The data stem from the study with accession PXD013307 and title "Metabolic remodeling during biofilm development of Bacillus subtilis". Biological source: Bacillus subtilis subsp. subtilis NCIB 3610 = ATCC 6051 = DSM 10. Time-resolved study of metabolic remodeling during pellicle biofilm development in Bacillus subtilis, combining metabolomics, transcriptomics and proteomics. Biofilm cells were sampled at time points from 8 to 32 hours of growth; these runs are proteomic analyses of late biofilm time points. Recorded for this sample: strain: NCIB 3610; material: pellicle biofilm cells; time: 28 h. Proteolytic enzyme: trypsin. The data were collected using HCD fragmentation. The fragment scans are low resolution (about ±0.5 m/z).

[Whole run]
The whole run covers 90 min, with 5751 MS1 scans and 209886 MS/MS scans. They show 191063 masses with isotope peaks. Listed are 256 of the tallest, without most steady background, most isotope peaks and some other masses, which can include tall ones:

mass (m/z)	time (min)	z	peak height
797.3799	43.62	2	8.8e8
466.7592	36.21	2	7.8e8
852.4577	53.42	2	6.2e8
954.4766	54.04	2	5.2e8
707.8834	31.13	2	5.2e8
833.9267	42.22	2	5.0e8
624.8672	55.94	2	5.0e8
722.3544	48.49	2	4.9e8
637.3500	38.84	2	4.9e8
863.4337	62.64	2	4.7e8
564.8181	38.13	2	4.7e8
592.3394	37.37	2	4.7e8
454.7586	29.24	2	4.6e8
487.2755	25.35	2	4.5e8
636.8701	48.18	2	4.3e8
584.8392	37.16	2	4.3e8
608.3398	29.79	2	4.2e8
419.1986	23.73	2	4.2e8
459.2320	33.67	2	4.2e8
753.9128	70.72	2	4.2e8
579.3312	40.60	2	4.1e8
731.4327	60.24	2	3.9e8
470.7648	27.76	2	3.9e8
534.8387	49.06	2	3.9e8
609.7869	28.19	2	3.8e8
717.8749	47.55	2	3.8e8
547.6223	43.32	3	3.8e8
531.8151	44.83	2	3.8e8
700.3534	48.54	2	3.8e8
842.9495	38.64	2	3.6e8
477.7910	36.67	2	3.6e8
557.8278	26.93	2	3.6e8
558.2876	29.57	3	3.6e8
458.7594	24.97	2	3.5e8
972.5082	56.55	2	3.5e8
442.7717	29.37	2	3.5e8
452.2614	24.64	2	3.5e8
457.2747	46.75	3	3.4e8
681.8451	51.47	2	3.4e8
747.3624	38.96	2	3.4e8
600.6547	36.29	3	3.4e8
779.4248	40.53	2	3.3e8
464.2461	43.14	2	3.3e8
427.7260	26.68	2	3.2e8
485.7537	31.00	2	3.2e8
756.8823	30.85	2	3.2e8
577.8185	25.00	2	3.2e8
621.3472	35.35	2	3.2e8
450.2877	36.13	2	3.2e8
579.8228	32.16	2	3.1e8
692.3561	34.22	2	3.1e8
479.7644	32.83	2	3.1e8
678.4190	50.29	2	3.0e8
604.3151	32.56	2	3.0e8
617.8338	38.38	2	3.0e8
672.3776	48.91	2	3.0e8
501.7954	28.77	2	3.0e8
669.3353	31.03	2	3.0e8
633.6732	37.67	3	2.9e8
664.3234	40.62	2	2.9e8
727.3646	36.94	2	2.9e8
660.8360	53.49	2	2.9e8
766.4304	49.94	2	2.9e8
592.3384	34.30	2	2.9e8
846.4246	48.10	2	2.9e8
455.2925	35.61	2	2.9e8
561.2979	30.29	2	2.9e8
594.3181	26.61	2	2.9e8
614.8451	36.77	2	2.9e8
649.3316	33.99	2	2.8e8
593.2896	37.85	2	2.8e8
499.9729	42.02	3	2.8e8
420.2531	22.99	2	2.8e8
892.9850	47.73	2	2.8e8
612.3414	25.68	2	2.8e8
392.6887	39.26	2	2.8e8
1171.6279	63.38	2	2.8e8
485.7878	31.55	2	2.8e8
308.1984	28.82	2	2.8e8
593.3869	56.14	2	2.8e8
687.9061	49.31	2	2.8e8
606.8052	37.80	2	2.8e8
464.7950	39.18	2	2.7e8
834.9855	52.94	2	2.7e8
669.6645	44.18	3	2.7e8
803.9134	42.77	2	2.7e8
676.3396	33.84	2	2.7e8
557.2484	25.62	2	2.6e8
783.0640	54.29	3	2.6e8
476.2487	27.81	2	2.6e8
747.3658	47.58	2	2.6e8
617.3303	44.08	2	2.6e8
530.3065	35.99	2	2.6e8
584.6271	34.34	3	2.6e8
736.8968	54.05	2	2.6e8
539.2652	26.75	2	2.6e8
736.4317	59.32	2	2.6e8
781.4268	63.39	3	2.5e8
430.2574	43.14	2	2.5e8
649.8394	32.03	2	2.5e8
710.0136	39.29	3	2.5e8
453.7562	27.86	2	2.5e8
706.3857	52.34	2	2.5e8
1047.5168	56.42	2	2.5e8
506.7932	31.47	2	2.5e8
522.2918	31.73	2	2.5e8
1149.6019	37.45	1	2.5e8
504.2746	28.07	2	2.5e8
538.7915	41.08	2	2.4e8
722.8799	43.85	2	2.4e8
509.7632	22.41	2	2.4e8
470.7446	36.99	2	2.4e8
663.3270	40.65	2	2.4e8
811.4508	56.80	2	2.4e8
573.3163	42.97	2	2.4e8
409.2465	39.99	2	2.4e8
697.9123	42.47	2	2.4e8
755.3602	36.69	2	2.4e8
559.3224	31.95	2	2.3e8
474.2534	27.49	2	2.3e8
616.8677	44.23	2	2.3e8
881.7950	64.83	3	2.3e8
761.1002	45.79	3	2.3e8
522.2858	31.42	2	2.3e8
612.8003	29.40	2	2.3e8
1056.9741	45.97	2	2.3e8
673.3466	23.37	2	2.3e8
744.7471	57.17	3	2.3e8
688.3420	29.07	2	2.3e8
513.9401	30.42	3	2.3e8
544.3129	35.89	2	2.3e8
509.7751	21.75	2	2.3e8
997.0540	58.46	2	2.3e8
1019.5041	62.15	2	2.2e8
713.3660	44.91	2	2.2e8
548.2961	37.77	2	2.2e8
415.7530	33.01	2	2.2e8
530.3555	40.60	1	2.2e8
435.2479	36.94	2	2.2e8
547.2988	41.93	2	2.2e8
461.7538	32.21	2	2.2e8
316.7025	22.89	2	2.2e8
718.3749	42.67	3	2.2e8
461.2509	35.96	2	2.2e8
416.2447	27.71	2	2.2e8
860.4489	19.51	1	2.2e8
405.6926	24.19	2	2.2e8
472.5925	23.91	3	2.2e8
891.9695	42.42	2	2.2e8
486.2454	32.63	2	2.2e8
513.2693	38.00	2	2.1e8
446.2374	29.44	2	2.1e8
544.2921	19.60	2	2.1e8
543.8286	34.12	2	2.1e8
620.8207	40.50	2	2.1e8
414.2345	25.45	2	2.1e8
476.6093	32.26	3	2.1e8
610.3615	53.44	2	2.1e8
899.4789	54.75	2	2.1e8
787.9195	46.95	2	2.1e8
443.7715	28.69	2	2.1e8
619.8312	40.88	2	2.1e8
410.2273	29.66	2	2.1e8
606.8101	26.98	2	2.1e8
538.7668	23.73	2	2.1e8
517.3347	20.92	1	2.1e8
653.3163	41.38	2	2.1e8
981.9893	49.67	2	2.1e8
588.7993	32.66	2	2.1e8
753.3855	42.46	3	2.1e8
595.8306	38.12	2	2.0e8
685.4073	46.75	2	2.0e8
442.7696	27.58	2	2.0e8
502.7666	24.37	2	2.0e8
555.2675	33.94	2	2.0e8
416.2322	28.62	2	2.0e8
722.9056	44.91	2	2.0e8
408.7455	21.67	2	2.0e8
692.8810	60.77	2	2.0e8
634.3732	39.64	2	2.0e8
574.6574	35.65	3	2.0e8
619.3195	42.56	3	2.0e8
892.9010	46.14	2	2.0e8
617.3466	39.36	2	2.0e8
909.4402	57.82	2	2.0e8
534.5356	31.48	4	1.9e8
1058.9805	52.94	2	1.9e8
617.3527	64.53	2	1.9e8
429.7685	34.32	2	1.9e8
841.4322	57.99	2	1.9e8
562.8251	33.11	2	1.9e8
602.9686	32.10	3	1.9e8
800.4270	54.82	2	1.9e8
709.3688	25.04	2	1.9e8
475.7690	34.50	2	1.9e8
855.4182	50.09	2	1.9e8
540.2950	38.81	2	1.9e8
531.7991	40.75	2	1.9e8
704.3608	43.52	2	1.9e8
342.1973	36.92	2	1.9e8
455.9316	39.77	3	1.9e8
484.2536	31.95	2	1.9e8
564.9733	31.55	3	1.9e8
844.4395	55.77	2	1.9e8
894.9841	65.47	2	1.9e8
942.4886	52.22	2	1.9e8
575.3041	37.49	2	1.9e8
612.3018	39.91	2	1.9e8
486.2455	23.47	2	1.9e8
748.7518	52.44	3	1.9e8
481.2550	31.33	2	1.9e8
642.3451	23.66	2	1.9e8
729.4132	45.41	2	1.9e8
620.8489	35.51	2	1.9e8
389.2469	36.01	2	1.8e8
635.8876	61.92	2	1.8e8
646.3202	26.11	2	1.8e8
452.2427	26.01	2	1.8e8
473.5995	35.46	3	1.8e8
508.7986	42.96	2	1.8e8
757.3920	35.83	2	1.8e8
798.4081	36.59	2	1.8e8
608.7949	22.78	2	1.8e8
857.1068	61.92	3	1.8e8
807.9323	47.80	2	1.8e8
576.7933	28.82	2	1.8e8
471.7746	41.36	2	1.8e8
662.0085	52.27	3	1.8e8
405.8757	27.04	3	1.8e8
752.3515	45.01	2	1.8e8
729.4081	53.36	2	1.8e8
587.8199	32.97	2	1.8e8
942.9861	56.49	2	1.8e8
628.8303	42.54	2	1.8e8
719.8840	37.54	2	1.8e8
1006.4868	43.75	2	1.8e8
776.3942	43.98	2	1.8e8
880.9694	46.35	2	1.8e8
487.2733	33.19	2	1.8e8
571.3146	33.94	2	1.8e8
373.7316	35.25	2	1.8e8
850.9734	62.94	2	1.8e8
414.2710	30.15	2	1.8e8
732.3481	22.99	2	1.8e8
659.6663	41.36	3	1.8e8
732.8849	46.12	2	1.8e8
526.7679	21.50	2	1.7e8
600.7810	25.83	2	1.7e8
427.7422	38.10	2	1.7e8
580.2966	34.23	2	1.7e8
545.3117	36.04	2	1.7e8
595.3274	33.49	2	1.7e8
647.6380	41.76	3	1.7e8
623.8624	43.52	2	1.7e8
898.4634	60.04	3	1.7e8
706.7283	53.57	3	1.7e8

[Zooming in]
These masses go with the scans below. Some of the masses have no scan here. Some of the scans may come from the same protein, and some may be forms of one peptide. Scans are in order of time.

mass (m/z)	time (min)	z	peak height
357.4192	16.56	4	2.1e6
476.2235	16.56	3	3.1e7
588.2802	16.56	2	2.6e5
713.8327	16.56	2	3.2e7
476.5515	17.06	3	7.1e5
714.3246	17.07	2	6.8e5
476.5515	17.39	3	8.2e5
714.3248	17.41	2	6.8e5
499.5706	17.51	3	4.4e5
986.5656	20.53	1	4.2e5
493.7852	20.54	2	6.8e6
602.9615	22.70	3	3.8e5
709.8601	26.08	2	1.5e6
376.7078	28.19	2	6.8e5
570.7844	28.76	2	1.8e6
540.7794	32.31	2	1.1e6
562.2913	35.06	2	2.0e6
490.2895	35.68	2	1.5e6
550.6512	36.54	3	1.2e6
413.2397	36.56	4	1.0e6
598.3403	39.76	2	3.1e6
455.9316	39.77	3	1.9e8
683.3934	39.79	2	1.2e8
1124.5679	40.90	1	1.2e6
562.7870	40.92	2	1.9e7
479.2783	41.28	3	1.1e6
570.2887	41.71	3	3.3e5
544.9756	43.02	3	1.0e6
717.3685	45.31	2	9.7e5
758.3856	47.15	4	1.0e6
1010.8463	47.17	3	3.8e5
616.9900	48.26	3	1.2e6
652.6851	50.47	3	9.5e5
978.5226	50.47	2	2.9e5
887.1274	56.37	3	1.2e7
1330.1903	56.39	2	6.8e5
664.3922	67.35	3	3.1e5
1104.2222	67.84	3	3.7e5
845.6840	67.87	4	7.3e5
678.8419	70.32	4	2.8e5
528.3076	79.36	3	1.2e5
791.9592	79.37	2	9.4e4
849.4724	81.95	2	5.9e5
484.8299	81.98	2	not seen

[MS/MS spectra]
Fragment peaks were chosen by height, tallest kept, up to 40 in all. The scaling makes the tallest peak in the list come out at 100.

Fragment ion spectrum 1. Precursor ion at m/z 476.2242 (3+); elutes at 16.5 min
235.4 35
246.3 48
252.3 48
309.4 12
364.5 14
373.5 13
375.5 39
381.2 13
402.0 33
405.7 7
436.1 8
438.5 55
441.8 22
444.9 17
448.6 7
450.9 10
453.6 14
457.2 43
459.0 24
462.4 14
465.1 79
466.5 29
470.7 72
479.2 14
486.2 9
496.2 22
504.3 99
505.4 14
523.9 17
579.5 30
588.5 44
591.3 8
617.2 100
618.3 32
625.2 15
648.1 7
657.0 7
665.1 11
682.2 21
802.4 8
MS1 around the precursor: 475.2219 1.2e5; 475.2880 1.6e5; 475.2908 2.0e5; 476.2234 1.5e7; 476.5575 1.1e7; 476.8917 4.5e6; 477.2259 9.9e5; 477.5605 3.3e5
Candidate: NHEDEGKLEEAR
Probability: 99%
Protein: Serine hydroxymethyltransferase (glyA, P39148)
Marked peaks:
246.3	y2
309.4	y5(2+)
373.5	y6(2+)
375.5	y3
381.2	b3
402.0	y7(2+)
405.7	b7(2+)
438.5	y11(3+)
462.4	b8(2+)
466.5	y8(2+)
479.2	b4-NH3
486.2	y4-H2O
496.2	b4
504.3	y4
505.4	y4+i
523.9	y9(2+)
579.5	y10-H2O(2+)
588.5	y10(2+)
591.3	b10(2+)
617.2	y5
618.3	y5+i
625.2	b5
657.0	y11(2+)
682.2	b6
802.4	y7

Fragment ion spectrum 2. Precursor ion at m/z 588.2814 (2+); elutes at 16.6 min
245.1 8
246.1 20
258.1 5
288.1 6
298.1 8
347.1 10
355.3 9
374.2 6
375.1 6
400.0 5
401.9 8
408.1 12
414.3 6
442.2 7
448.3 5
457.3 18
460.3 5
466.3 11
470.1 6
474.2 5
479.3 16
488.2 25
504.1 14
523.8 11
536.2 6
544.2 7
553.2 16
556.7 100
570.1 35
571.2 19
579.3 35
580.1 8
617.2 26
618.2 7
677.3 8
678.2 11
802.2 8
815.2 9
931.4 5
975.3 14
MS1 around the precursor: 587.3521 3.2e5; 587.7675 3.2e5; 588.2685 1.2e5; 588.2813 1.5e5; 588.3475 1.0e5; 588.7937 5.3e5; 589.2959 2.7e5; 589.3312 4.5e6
Against scan 1, this peptide measures about 251.10 Da lighter. The two peak together, so the shorter may have broken off the longer in the ion source. The peaks in common include that scan's y2, y4, y5, y7, y7(2+), y8(2+) and y9(2+). Shifted by that mass: that scan's b4 to 245.1 (b2 here), b5 to 374.2 (b3 here).
Candidate: EDEGKLEEAR
Probability: 99%
Protein: Serine hydroxymethyltransferase (glyA, P39148)
Marked peaks:
245.1	b2
246.1	y2
374.2	b3
401.9	y7(2+)
466.3	y8(2+)
504.1	y4
523.8	y9(2+)
579.3	precursor-H2O(2+)
617.2	y5
618.2	y5+i
802.2	y7
931.4	y8

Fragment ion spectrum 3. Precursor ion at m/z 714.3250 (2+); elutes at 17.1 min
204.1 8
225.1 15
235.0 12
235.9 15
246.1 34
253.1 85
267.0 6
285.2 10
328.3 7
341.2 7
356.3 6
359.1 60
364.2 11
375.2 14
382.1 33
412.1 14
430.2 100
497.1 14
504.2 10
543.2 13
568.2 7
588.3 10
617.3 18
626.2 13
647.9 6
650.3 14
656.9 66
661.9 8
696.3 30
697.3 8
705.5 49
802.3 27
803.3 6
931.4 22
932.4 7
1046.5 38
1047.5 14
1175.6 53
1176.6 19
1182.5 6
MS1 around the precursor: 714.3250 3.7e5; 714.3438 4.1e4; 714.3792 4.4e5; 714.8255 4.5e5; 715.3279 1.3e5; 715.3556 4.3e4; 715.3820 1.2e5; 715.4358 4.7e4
Compared with scan 1, the neutral mass is about 0.98 Da heavier. Shared peaks include scan 1's y2, y3, y4, y5, y10(2+) and y11(2+).
Candidate: N[Deamidated]HEDEGKLEEAR
Probability: 98%
Protein: Serine hydroxymethyltransferase (glyA, P39148)
Marked peaks:
225.1	a2
235.0	b2-H2O
246.1	y2
253.1	b2
364.2	b3-H2O or y6-H2O(2+)
375.2	y3
382.1	b3
497.1	b4
504.2	y4
588.3	y10(2+)
617.3	y5
626.2	b5
647.9	y11-H2O(2+)
656.9	y11(2+)
705.5	precursor-H2O(2+)
931.4	y8
932.4	y8+i
1046.5	y9
1047.5	y9+i
1175.6	y10
1176.6	y10+i
1182.5	b10

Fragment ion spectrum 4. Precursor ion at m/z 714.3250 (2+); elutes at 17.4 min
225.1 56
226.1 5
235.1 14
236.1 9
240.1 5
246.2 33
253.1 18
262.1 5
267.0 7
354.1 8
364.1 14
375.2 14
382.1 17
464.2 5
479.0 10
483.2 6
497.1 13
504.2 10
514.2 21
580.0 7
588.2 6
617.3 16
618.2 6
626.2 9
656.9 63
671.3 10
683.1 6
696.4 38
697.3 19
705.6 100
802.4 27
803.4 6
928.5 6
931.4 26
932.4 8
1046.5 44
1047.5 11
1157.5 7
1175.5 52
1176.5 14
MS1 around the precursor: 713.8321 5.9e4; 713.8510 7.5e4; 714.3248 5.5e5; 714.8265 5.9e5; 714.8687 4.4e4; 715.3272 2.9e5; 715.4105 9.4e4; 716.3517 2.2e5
The same precursor as scan 3 and at about the same time. The peaks in common include scan 3's y3, y4, y5, y8, y9, y10, y10(2+) and y11(2+).
Candidate: N[Deamidated]HEDEGKLEEAR
Probability: 99%
Protein: Serine hydroxymethyltransferase (glyA, P39148)
Marked peaks:
225.1	a2
235.1	b2-H2O
246.2	y2
253.1	b2
354.1	a3
364.1	b3-H2O
375.2	y3
382.1	b3
479.0	b4-H2O
497.1	b4
504.2	y4
588.2	y10(2+)
617.3	y5
618.2	y5+i
626.2	b5
656.9	y11(2+)
683.1	b6
705.6	precursor-H2O(2+)
802.4	y7
803.4	y7+i
931.4	y8
932.4	y8+i
1046.5	y9
1047.5	y9+i
1157.5	y10-H2O
1175.5	y10
1176.5	y10+i

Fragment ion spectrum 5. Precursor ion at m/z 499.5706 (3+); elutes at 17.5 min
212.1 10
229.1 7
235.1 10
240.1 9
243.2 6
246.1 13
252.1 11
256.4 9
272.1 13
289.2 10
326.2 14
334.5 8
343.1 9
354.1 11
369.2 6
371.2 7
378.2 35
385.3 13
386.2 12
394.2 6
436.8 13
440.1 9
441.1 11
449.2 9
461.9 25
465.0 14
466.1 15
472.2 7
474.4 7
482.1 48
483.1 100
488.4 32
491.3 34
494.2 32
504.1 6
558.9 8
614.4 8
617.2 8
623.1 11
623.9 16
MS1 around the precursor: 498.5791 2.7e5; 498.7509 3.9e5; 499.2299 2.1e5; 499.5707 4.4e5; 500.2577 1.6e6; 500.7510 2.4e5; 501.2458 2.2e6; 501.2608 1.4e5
Against scan 1, this peptide measures about 70.04 Da heavier. Recurring here: scan 1's y2, y4 and y5. Shifted by that mass, divided by the ion's charge: that scan's b7(2+) to 441.1, y7(2+) to 436.8, y9(2+) to 558.9.
Candidate: NHEDEGK[Butyryl]LEEAR
Probability: 75%
Other candidates: anything else 25%
Protein: Serine hydroxymethyltransferase (glyA, P39148), if the peptide is right
Marked peaks:
229.1	y2-NH3
235.1	b2-NH3
246.1	y2
252.1	b2
436.8	y7(2+)
441.1	b7(2+)
488.4	b8-H2O(2+)
504.1	y4
558.9	y9(2+)
614.4	y10-H2O(2+)
617.2	y5

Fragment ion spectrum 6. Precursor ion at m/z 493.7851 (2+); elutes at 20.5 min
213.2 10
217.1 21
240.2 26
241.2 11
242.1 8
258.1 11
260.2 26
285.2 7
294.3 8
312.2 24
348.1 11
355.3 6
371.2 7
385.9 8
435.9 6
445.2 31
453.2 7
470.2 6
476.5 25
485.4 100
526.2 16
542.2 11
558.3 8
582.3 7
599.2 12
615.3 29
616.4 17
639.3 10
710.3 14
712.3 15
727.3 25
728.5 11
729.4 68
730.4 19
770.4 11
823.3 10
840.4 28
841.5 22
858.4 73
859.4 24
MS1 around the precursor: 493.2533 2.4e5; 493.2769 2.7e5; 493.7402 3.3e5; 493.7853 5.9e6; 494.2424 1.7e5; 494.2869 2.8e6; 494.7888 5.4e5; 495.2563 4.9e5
Candidate: KENGLGQLK
Probability: 99%
Protein: Putative peroxiredoxin YkuU (ykuU, O34564)
Marked peaks:
258.1	b2
260.2	y2
371.2	y3-NH3
445.2	y4
542.2	b5
558.3	y5
582.3	b6-NH3
599.2	b6
615.3	y6
710.3	b7-NH3
712.3	y7-NH3
727.3	b7
728.5	b7+i
729.4	y7
730.4	y7+i
823.3	b8-NH3
840.4	b8
858.4	y8
859.4	y8+i

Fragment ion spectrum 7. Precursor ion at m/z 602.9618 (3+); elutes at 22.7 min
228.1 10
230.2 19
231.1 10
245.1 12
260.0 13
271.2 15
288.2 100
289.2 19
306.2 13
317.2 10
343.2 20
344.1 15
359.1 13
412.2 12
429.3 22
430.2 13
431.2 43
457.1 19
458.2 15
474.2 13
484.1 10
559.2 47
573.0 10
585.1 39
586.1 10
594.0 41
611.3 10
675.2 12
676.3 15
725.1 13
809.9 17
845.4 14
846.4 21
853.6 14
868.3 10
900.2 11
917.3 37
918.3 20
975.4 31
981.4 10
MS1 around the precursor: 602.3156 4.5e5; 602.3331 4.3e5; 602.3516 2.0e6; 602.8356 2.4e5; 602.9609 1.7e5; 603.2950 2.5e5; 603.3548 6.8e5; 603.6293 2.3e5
Candidate: TSGLC[Carbamidomethyl]AHVIEQHANNR
Probability: 99%
Protein: Citrate/2-methylcitrate synthase (mmgD, P45858)
Marked peaks:
228.1	b3-H2O
271.2	y2-H2O
306.2	y5(2+)
359.1	b4
457.1	y4-NH3
474.2	y4
611.3	y5
725.1	y12(2+)
809.9	y14(2+)
853.6	y15(2+)
868.3	y7
981.4	y8

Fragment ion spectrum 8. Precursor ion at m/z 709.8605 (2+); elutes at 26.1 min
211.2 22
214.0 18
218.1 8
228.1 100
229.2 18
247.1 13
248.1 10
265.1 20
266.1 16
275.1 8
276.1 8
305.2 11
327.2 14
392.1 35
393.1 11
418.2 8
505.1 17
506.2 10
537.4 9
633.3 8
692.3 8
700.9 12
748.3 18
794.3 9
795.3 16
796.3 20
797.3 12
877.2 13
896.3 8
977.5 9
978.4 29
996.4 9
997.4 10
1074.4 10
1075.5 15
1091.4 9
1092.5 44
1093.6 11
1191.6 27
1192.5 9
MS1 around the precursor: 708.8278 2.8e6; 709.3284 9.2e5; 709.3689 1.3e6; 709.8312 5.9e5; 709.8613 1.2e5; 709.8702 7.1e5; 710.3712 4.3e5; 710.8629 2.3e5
Candidate: no peptide assigned

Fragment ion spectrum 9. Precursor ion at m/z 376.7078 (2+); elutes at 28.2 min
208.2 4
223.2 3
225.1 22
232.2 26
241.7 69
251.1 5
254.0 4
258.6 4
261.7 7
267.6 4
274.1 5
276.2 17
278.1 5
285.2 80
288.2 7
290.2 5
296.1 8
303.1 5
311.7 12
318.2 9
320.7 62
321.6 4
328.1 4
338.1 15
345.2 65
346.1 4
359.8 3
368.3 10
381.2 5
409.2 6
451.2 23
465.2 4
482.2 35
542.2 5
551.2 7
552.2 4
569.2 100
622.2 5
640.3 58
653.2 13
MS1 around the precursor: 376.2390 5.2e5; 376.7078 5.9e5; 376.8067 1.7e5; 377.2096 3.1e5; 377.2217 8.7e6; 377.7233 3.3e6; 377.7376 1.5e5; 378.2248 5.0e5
Candidate: unknown

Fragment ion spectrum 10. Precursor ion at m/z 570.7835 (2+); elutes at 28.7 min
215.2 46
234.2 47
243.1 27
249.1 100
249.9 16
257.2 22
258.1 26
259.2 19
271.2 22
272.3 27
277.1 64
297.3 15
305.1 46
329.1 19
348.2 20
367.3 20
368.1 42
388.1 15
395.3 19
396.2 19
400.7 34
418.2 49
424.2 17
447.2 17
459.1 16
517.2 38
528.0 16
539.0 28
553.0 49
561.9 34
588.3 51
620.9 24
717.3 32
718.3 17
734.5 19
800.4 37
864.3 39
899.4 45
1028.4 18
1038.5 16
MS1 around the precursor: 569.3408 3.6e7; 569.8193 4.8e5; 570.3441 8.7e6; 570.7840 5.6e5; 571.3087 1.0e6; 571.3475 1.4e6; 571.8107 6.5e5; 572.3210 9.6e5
Candidate: FEM[Oxidation]EAVLASK
Probability: 99%
Protein: Putative peroxiredoxin YkuU (ykuU, O34564)
Marked peaks:
234.2	y2
249.1	a2
277.1	b2
305.1	y3
396.2	a3
418.2	y4
517.2	y5
561.9	precursor-H2O(2+)
588.3	y6
717.3	y7
718.3	y7+i
864.3	y8

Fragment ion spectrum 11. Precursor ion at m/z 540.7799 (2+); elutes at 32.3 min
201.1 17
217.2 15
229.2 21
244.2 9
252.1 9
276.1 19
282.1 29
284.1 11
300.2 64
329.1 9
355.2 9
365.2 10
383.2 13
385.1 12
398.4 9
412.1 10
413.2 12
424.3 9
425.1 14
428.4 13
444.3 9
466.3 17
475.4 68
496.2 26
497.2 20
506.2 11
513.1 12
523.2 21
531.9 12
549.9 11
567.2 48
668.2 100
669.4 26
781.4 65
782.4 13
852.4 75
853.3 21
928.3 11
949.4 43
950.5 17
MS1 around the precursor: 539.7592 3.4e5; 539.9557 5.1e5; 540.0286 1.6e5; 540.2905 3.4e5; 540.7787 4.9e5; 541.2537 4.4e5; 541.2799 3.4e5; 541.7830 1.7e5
Candidate: MPALTAASYR
Probability: 99%
Protein: Citrate/2-methylcitrate synthase (mmgD, P45858)
Marked peaks:
201.1	a2
282.1	b3-H2O
284.1	y5(2+)
300.2	b3
385.1	a4
413.2	b4
425.1	y3
475.4	y9(2+)
496.2	y4
531.9	precursor-H2O(2+)
567.2	y5
668.2	y6
669.4	y6+i
781.4	y7
782.4	y7+i
852.4	y8
853.3	y8+i
949.4	y9
950.5	y9+i

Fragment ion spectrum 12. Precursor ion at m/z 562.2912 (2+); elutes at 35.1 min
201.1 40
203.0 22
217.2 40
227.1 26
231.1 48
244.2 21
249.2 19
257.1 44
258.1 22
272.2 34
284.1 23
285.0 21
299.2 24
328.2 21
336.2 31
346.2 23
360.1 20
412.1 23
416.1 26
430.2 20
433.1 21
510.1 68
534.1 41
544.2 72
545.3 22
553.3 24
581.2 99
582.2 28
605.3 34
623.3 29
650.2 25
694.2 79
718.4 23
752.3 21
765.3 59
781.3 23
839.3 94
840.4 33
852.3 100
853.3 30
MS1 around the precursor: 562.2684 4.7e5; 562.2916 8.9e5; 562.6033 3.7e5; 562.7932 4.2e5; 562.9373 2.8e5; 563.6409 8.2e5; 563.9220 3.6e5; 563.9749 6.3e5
Candidate: TGLSALAGYDR
Probability: 99%
Protein: Citrate/2-methylcitrate synthase (mmgD, P45858)
Marked peaks:
272.2	b3
412.1	b5-H2O
430.2	b5
510.1	y4
553.3	precursor-H2O(2+)
581.2	y5
582.2	y5+i
694.2	y6
765.3	y7
852.3	y8
853.3	y8+i

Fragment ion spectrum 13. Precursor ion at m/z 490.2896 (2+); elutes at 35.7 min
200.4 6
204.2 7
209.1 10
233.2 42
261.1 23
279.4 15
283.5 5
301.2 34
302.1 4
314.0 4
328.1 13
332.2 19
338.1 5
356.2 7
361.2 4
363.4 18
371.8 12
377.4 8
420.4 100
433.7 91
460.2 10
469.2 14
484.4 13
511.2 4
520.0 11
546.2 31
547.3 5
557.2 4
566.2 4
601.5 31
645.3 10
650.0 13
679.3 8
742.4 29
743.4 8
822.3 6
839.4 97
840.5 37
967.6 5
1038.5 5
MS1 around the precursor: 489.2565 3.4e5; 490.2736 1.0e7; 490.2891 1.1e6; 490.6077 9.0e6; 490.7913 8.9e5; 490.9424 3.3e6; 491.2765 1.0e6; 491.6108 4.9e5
Candidate: HAFLPIPGK
Probability: 90%
Protein: Glycerol uptake facilitator protein (glpF, P18156)
Marked peaks:
204.2	y2
209.1	b2
301.2	y3
328.1	a3
338.1	b3-H2O
356.2	b3
469.2	b4
511.2	y5
566.2	b5
679.3	b6

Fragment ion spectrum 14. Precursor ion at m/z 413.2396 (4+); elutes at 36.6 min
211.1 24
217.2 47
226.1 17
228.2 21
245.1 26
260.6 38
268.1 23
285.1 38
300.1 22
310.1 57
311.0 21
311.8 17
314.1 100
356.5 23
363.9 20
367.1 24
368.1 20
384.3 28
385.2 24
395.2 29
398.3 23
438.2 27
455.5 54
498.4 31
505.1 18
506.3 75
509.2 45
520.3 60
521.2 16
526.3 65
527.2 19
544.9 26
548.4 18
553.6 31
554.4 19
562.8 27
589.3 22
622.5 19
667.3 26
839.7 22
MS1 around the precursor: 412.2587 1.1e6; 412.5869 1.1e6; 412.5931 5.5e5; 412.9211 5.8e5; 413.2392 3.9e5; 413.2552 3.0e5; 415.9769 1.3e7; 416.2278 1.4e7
Candidate: QRVAALTDKFPLYK
Probability: 99%
Protein: Serine hydroxymethyltransferase (glyA, P39148)
Marked peaks:
228.2	b4(2+)
260.6	y4(2+)
268.1	b2-NH3
285.1	b2
310.1	y2
367.1	b3-NH3
384.3	b3
398.3	y6(2+)
438.2	b4-NH3
455.5	b4 or y7(2+)
506.3	y8(2+)
520.3	y4
521.2	y4+i
526.3	b5
527.2	b5+i
562.8	y9(2+)
667.3	y5

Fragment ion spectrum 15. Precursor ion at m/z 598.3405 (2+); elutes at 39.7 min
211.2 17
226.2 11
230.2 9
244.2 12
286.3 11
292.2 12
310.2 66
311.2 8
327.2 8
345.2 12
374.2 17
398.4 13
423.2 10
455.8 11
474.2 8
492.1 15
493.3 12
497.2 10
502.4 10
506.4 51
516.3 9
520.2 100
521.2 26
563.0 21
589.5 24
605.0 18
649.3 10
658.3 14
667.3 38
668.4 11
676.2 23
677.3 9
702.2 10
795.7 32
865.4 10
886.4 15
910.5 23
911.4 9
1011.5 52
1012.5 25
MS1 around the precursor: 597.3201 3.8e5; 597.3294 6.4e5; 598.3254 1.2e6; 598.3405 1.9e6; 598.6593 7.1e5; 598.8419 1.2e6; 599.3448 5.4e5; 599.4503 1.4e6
Relative to scan 14, this peptide measures about 454.26 Da lighter. Shared peaks include scan 14's y2, y4, y5, y6(2+), y8(2+) and y9(2+).
Candidate: ALTDKFPLYK
Probability: 99%
Protein: Serine hydroxymethyltransferase (glyA, P39148)
Marked peaks:
292.2	y2-H2O
310.2	y2
398.4	y6(2+)
423.2	y3
455.8	y7(2+)
506.4	y8(2+)
520.2	y4
521.2	y4+i
563.0	y9(2+)
589.5	precursor-H2O(2+)
658.3	b6-H2O
667.3	y5
668.4	y5+i
676.2	b6
677.3	b6+i
886.4	b8
910.5	y7
911.4	y7+i
1011.5	y8
1012.5	y8+i

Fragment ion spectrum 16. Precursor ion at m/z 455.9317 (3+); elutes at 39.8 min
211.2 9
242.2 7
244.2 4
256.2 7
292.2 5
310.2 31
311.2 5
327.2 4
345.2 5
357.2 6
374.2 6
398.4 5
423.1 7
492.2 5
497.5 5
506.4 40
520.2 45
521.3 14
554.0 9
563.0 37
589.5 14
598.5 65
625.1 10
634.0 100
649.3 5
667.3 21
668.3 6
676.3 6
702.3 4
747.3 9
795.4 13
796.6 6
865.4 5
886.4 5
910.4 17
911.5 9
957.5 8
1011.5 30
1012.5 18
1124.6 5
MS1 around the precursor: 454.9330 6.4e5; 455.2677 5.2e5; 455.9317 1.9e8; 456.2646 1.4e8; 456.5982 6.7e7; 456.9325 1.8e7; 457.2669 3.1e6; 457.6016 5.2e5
Compared with scan 15, this peptide measures about 170.11 Da heavier. The two peak together, so the shorter may have broken off the longer in the ion source. Recurring here: that scan's y2, y4, y5, y6(2+), y7, y8, y8(2+) and y9(2+).
Candidate: VAALTDKFPLYK
Probability: 99%
Protein: Serine hydroxymethyltransferase (glyA, P39148)
Marked peaks:
242.2	b3
292.2	y2-H2O
310.2	y2
327.2	a4
398.4	y6(2+)
506.4	y8(2+)
520.2	y4
521.3	y4+i
554.0	y9-H2O(2+)
563.0	y9(2+)
589.5	y10-H2O(2+)
598.5	y10(2+)
625.1	y11-H2O(2+)
634.0	y11(2+)
649.3	y5-H2O
667.3	y5
668.3	y5+i
795.4	y6
796.6	y6+i
910.4	y7
911.5	y7+i
1011.5	y8
1012.5	y8+i
1124.6	y9

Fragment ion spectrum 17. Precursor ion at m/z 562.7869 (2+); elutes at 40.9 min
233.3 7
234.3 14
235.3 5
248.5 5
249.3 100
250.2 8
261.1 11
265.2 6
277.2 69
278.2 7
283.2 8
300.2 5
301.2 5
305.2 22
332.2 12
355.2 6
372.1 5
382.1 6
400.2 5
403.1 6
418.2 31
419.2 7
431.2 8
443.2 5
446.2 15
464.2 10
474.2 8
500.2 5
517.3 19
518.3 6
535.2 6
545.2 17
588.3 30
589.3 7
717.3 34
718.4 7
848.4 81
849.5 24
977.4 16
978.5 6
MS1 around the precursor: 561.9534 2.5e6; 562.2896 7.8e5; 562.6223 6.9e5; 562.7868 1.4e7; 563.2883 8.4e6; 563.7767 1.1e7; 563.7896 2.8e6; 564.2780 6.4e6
Compared with scan 10, this peptide measures about 15.99 Da lighter. Recurring here: scan 10's b2, y3, y4, y5, y6 and y7. Shifted by that mass: scan 10's y8 to 848.4.
Candidate: FEMEAVLASK
Probability: 99%
Protein: Putative peroxiredoxin YkuU (ykuU, O34564)
Marked peaks:
249.3	a2
277.2	b2
305.2	y3
400.2	y4-H2O
418.2	y4
419.2	y4+i
500.2	y5-NH3
517.3	y5
518.3	y5+i
588.3	y6
589.3	y6+i
717.3	y7
718.4	y7+i
848.4	y8
849.5	y8+i
977.4	y9

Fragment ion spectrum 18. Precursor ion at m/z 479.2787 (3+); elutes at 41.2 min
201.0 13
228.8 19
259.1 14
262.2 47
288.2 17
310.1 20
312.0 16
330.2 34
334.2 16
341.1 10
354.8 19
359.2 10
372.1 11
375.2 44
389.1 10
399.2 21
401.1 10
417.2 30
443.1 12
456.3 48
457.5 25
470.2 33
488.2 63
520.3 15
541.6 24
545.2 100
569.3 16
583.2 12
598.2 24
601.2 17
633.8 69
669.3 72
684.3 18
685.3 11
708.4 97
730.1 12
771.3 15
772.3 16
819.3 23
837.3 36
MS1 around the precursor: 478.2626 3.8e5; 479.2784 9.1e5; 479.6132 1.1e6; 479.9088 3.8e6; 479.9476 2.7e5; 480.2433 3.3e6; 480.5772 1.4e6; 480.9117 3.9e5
Relative to scan 16, this peptide measures about 70.04 Da heavier. The peaks in common include that scan's y2 and y4. Moved by the same mass, divided by the ion's charge: scan 16's y8(2+) to 541.6, y9(2+) to 598.2, y10(2+) to 633.8, y11(2+) to 669.3.
Candidate: VAALTDK[Butyryl]FPLYK
Probability: 65%
Other candidates: anything else 35%
Protein: Serine hydroxymethyltransferase (glyA, P39148), if the peptide is right
Marked peaks:
310.1	y2
334.2	y5(2+)
399.2	y9(3+)
456.3	b5
520.3	y4
541.6	y8(2+)
598.2	y9(2+)
633.8	y10(2+)
669.3	y11(2+)

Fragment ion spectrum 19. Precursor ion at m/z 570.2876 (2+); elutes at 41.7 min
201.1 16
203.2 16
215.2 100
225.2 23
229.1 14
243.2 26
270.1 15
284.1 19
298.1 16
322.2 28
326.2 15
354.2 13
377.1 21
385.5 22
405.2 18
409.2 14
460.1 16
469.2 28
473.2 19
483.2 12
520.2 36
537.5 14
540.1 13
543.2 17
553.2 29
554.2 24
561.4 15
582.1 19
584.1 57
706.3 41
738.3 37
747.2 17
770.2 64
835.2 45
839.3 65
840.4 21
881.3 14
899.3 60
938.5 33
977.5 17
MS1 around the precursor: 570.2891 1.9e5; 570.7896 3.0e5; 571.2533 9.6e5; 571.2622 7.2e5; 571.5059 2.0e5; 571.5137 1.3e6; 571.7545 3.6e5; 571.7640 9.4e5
Candidate: not identified

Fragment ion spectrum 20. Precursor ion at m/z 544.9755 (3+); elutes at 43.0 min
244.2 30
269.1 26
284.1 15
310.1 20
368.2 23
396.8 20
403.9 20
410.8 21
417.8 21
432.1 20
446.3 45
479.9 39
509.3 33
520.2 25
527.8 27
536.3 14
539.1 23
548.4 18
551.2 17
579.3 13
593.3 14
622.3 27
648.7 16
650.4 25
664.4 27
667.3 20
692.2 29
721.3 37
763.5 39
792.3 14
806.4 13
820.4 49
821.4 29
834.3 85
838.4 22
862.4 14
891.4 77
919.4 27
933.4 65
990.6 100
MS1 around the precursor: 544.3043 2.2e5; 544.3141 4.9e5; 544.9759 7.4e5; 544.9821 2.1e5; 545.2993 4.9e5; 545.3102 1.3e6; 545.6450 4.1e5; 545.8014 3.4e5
Relative to scan 14, the neutral mass is about 17.02 Da lighter. Recurring here: scan 14's y2, y4 and y5. Moved by the same mass: that scan's b5 to 509.3.
Candidate: [Gln->pyro-Glu]-QRVAALTDKFPLYK
Probability: 90%
Protein: Serine hydroxymethyltransferase (glyA, P39148)
Marked peaks:
310.1	y2
410.8	b8-H2O(2+)
509.3	b5
520.2	y4
539.1	precursor-H2O(3+)
548.4	b10-H2O(2+)
622.3	b6
650.4	y5-NH3
667.3	y5
838.4	b8

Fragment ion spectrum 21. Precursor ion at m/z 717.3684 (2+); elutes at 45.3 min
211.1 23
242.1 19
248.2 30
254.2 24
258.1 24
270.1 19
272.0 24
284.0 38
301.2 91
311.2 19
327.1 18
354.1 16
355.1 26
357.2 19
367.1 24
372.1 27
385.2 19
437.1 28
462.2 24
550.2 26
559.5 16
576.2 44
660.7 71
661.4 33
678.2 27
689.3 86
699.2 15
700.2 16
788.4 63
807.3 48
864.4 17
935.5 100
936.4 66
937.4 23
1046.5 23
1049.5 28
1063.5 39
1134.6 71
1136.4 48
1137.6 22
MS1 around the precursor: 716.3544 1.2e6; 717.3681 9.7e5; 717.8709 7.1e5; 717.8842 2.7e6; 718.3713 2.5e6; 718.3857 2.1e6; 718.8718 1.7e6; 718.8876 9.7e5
Candidate: LPSSLEEQIFDR
Probability: 99%
Protein: Citrate/2-methylcitrate synthase (mmgD, P45858)
Marked peaks:
211.1	b2
270.1	a3
272.0	y2-H2O
367.1	b4-H2O
385.2	b4
437.1	y3
550.2	y4
660.7	y11(2+)
678.2	y5
807.3	y6
1049.5	y8
1136.4	y9
1137.6	y9+i

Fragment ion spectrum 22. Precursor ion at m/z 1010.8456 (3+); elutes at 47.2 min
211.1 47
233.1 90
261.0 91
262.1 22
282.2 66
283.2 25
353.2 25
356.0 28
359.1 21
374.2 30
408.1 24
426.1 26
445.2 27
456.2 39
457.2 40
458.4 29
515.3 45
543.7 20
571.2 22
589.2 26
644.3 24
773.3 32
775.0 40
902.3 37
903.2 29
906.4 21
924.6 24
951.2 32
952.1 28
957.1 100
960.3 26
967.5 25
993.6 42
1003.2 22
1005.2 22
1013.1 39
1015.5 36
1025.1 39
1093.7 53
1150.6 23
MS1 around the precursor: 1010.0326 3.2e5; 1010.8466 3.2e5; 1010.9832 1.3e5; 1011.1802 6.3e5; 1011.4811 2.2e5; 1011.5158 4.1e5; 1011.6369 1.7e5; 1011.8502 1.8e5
Candidate: YPLAADTNHEVSREYGVLIEEEGVALR
Probability: 99%
Protein: Putative peroxiredoxin YkuU (ykuU, O34564)
Marked peaks:
233.1	a2
261.0	b2
359.1	y3
374.2	b3
445.2	b4
515.3	y5
644.3	y6
773.3	y7
902.3	y8 or b16(2+)
960.3	y17(2+)
1015.5	y9
1150.6	y20(2+)

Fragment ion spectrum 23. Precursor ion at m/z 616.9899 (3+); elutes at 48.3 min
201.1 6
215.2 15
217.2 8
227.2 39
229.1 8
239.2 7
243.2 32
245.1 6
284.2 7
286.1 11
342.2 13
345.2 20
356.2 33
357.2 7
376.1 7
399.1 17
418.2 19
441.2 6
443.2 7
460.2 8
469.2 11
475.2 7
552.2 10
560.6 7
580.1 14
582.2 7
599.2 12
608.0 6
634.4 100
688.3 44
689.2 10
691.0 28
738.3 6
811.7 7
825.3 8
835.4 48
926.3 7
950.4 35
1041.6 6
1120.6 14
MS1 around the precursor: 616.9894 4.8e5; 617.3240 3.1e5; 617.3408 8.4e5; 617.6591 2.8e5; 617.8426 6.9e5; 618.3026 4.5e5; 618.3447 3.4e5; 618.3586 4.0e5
Candidate: LLELLPEDTHPMDGLR
Probability: 99%
Protein: Citrate/2-methylcitrate synthase (mmgD, P45858)
Marked peaks:
227.2	b2
345.2	y3
356.2	b3
357.2	b3+i
441.2	a4
443.2	y4-NH3
460.2	y4
469.2	b4
634.4	y11(2+)
688.3	y6
689.2	y6+i
691.0	y12(2+)
811.7	y14(2+)
825.3	y7
926.3	y8
1041.6	y9

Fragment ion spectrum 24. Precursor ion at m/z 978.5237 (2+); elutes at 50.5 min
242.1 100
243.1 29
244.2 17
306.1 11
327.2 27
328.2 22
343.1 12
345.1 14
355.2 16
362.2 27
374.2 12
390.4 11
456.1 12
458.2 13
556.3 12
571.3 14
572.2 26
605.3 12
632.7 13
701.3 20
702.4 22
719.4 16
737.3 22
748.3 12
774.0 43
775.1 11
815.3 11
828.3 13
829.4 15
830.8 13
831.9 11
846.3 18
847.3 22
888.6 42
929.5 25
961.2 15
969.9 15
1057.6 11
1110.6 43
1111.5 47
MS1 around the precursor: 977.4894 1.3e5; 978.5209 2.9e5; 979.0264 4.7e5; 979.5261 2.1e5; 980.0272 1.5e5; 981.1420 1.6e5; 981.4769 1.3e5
Candidate: VAALTDKFPLYK[Butyryl]ELDY
Probability: 85%
Other candidates: anything else 15%
Protein: Serine hydroxymethyltransferase (glyA, P39148)
Marked peaks:
242.1	b3
327.2	a4
355.2	b4
456.1	b5
571.3	b6
719.4	y5-H2O
737.3	y5
774.0	b13(2+)
829.4	b8-NH3
846.3	b8
1110.6	y8

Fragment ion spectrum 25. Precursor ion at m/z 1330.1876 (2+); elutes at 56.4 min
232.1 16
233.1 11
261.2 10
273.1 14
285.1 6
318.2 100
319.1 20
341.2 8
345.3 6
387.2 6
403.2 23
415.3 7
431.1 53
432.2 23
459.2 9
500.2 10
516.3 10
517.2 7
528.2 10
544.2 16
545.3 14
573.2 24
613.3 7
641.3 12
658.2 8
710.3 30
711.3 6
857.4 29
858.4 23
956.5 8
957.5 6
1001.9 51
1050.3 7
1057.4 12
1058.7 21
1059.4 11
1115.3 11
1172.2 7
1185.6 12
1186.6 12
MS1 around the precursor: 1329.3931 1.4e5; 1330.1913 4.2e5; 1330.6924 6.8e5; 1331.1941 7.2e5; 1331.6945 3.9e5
Candidate: GLFIINPEGELQYQTVFHNNIGR
Probability: 99%
Protein: Putative peroxiredoxin YkuU (ykuU, O34564)
Marked peaks:
232.1	y2
318.2	b3
345.3	y3
403.2	a4
431.1	b4
459.2	y4
516.3	a5
544.2	b5
573.2	y5
641.3	b6-NH3
658.2	b6
710.3	y6
711.3	y6+i
857.4	y7
956.5	y8
1001.9	y17(2+)
1057.4	y9
1058.7	y18(2+)
1185.6	y10
1186.6	y10+i

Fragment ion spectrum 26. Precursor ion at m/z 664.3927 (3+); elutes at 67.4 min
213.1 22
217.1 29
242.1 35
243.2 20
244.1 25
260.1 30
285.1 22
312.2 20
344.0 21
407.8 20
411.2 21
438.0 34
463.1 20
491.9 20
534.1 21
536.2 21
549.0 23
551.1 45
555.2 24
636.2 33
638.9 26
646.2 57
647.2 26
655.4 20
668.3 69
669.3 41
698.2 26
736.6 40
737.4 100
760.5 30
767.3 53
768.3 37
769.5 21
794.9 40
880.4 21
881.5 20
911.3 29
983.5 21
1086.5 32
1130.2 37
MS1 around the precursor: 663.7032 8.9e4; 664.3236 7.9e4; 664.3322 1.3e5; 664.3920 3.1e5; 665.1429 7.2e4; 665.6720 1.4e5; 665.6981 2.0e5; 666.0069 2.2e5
Candidate: unassigned

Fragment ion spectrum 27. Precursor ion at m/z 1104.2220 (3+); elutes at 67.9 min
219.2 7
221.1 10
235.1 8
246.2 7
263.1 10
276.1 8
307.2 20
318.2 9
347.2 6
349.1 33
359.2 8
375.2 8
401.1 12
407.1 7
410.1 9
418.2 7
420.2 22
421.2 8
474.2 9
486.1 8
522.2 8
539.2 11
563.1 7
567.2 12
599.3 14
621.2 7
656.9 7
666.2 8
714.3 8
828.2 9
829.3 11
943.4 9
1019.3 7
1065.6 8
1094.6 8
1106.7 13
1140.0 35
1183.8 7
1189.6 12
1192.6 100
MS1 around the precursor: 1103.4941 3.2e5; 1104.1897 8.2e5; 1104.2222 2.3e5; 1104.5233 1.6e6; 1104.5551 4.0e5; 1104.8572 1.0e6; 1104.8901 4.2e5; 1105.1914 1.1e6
Relative to scan 3, the neutral mass is about 1883.01 Da heavier. Recurring here: scan 3's y2, y3 and y11(2+).
Candidate: GFDGDALEEVGAIIALALKN[Deamidated]HEDEGKLEEAR
Probability: 80%
Other candidates: anything else 20%
Protein: Serine hydroxymethyltransferase (glyA, P39148), if the peptide is right
Marked peaks:
246.2	y2
349.1	a4
359.2	b4-H2O
375.2	y3
474.2	b5-H2O
486.1	y4-H2O
563.1	b6
599.3	y5-H2O
656.9	y11(2+)
714.3	y12(2+)
1019.3	y18(2+)
1140.0	y21(2+)
1189.6	y22(2+)

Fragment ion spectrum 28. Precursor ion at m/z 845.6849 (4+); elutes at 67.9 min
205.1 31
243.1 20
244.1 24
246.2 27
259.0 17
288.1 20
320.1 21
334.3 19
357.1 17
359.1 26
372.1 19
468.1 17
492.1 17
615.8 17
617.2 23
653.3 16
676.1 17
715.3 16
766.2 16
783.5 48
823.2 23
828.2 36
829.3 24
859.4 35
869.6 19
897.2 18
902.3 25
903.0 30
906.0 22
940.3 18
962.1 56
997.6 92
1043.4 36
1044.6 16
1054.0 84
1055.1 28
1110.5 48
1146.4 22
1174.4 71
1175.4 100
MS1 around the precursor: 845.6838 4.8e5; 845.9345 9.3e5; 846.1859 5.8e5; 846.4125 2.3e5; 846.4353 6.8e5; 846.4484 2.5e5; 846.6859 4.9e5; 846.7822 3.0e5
Candidate: no reliable match

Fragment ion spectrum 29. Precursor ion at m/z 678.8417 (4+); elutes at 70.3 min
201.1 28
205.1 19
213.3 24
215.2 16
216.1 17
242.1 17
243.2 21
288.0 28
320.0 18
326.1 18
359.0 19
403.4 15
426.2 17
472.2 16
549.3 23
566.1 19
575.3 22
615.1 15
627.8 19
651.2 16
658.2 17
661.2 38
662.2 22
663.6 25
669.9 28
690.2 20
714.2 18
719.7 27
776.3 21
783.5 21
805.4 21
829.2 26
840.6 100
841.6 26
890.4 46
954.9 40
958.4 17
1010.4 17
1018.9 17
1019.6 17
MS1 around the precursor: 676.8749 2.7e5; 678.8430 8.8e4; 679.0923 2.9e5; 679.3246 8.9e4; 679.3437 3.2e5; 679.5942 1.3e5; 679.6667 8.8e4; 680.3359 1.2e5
Candidate: GFDGDALEEVGAIIALALKN[Deamidated]HEDEGK
Probability: 75%
Other candidates: anything else 25%
Protein: Serine hydroxymethyltransferase (glyA, P39148), if the peptide is right
Marked peaks:
205.1	b2
320.0	b3
627.8	y11(2+)
658.2	b7-H2O
663.6	y12(2+)
714.2	y6
719.7	y13(2+)
776.3	y14(2+)
805.4	b8
829.2	y7
840.6	y16(2+)
890.4	y17(2+)
954.9	y18(2+)
1018.9	y19(2+)

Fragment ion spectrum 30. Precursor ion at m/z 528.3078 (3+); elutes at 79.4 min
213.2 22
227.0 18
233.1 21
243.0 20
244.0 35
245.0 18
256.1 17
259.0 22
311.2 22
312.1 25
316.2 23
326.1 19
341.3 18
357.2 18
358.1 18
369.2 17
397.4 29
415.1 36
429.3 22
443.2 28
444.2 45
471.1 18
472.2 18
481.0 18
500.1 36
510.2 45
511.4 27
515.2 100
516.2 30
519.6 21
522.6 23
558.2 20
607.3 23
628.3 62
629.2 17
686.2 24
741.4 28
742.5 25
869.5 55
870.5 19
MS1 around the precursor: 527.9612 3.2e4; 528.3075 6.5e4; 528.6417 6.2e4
Candidate: GDALEEVGAIIALALK
Probability: 85%
Other candidates: anything else 15%
Protein: Serine hydroxymethyltransferase (glyA, P39148)
Marked peaks:
243.0	y2-NH3
244.0	b3
357.2	b4
444.2	y4
515.2	y5
516.2	y5+i
628.3	y6
629.2	y6+i
686.2	a7
741.4	y7
869.5	y9
870.5	y9+i

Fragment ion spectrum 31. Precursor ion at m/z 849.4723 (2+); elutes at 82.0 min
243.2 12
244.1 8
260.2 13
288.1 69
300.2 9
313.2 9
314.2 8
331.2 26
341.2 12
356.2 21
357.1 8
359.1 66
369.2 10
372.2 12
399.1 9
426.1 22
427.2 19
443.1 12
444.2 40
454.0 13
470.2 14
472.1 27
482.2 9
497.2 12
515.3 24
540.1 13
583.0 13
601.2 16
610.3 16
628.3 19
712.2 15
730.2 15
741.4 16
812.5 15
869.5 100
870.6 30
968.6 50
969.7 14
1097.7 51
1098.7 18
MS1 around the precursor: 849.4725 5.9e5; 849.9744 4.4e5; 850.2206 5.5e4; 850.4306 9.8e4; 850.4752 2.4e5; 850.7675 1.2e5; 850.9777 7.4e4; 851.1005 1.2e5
Against scan 30, this peptide measures about 115.03 Da heavier. Recurring here: scan 30's y4, y5, y6, y7 and y9. Shifted by that mass: that scan's b3 to 359.1 (b4 here), b4 to 472.1 (b5 here).
Candidate: DGDALEEVGAIIALALK
Probability: 99%
Protein: Serine hydroxymethyltransferase (glyA, P39148)
Marked peaks:
243.2	y2-NH3
260.2	y2
288.1	b3
313.2	y3-H2O
331.2	y3
341.2	b4-H2O
359.1	b4
444.2	y4
454.0	b5-H2O
472.1	b5
497.2	y5-H2O
515.3	y5
601.2	b6
610.3	y6-H2O
628.3	y6
712.2	b7-H2O
730.2	b7
741.4	y7
812.5	y8
869.5	y9
870.6	y9+i
968.6	y10
969.7	y10+i
1097.7	y11
1098.7	y11+i

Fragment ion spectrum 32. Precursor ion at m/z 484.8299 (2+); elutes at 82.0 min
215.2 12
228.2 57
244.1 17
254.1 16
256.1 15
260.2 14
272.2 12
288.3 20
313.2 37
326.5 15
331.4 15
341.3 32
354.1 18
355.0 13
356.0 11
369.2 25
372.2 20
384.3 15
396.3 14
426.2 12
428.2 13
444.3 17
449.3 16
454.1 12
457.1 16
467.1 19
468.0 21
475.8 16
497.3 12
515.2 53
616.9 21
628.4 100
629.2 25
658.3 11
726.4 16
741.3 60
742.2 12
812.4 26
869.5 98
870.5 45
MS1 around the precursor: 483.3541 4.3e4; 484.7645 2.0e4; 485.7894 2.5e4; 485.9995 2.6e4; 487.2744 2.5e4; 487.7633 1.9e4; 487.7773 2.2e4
Compared with scan 30, this peptide measures about 614.26 Da lighter. The peaks in common include that scan's y4, y5, y6, y7 and y9.
Candidate: VGAIIALALK
Probability: 99%
Protein: Serine hydroxymethyltransferase (glyA, P39148)
Marked peaks:
228.2	b3
260.2	y2
313.2	y3-H2O or a4
341.3	b4
426.2	y4-H2O or a5
444.3	y4
454.1	b5
475.8	precursor-H2O(2+)
515.2	y5
628.4	y6
629.2	y6+i
741.3	y7
742.2	y7+i
812.4	y8
869.5	y9
870.5	y9+i

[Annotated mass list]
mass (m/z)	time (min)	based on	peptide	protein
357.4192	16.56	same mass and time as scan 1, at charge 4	NHEDEGKLEEAR	glyA
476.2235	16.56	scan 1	NHEDEGKLEEAR	glyA
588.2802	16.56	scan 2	EDEGKLEEAR	glyA
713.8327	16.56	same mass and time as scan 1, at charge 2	NHEDEGKLEEAR	glyA
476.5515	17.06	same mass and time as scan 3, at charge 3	N[Deamidated]HEDEGKLEEAR	glyA
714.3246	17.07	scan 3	N[Deamidated]HEDEGKLEEAR	glyA
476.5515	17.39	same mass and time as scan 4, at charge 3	N[Deamidated]HEDEGKLEEAR	glyA
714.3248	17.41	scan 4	N[Deamidated]HEDEGKLEEAR	glyA
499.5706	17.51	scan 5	NHEDEGK[Butyryl]LEEAR (uncertain)	glyA, if the peptide is right
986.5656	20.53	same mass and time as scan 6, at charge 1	KENGLGQLK	ykuU
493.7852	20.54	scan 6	KENGLGQLK	ykuU
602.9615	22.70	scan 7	TSGLC[Carbamidomethyl]AHVIEQHANNR	mmgD
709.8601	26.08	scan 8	no label	-
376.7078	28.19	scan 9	no label	-
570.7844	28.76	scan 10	FEM[Oxidation]EAVLASK	ykuU
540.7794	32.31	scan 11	MPALTAASYR	mmgD
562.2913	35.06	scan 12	TGLSALAGYDR	mmgD
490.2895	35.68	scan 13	HAFLPIPGK	glpF
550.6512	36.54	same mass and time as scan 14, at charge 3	QRVAALTDKFPLYK	glyA
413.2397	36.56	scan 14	QRVAALTDKFPLYK	glyA
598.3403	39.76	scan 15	ALTDKFPLYK	glyA
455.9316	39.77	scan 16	VAALTDKFPLYK	glyA
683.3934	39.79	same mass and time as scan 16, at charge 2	VAALTDKFPLYK	glyA
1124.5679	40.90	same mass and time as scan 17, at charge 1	FEMEAVLASK	ykuU
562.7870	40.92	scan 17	FEMEAVLASK	ykuU
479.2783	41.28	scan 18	VAALTDK[Butyryl]FPLYK (uncertain)	glyA, if the peptide is right
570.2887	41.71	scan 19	no label	-
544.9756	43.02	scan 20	[Gln->pyro-Glu]-QRVAALTDKFPLYK	glyA
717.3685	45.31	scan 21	LPSSLEEQIFDR	mmgD
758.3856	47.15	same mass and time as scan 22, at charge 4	YPLAADTNHEVSREYGVLIEEEGVALR	ykuU
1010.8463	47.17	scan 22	YPLAADTNHEVSREYGVLIEEEGVALR	ykuU
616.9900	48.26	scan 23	LLELLPEDTHPMDGLR	mmgD
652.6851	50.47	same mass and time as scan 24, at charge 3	VAALTDKFPLYK[Butyryl]ELDY	glyA
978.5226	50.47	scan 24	VAALTDKFPLYK[Butyryl]ELDY	glyA
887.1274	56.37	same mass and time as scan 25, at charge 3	GLFIINPEGELQYQTVFHNNIGR	ykuU
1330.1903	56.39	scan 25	GLFIINPEGELQYQTVFHNNIGR	ykuU
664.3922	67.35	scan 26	no label	-
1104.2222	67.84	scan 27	GFDGDALEEVGAIIALALKN[Deamidated]HEDEGKLEEAR (uncertain)	glyA, if the peptide is right
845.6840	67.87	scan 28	no label	-
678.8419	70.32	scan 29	GFDGDALEEVGAIIALALKN[Deamidated]HEDEGK (uncertain)	glyA, if the peptide is right
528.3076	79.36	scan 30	GDALEEVGAIIALALK	glyA
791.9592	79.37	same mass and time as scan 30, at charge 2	GDALEEVGAIIALALK	glyA
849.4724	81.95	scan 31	DGDALEEVGAIIALALK	glyA
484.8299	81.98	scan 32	VGAIIALALK	glyA

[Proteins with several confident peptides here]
- Scans 1, 2, 3, 4, 14, 15, 16, 20, 24, 30, 31 and 32: 9 peptides of Serine hydroxymethyltransferase (glyA, P39148). These scans cover residues 369-415 of its 415 residues. Scans 5, 18, 27 and 29 may belong here too.
- Scans 6, 10, 17, 22 and 25: 4 peptides of Putative peroxiredoxin YkuU (ykuU, O34564). These scans cover residues 13-22 and 93-151 of its 180 residues.
- Scans 7, 11, 12, 21 and 23: 5 peptides of Citrate/2-methylcitrate synthase (mmgD, P45858). These scans cover residues 85-111, 132-141, 169-180 and 340-355 of its 372 residues.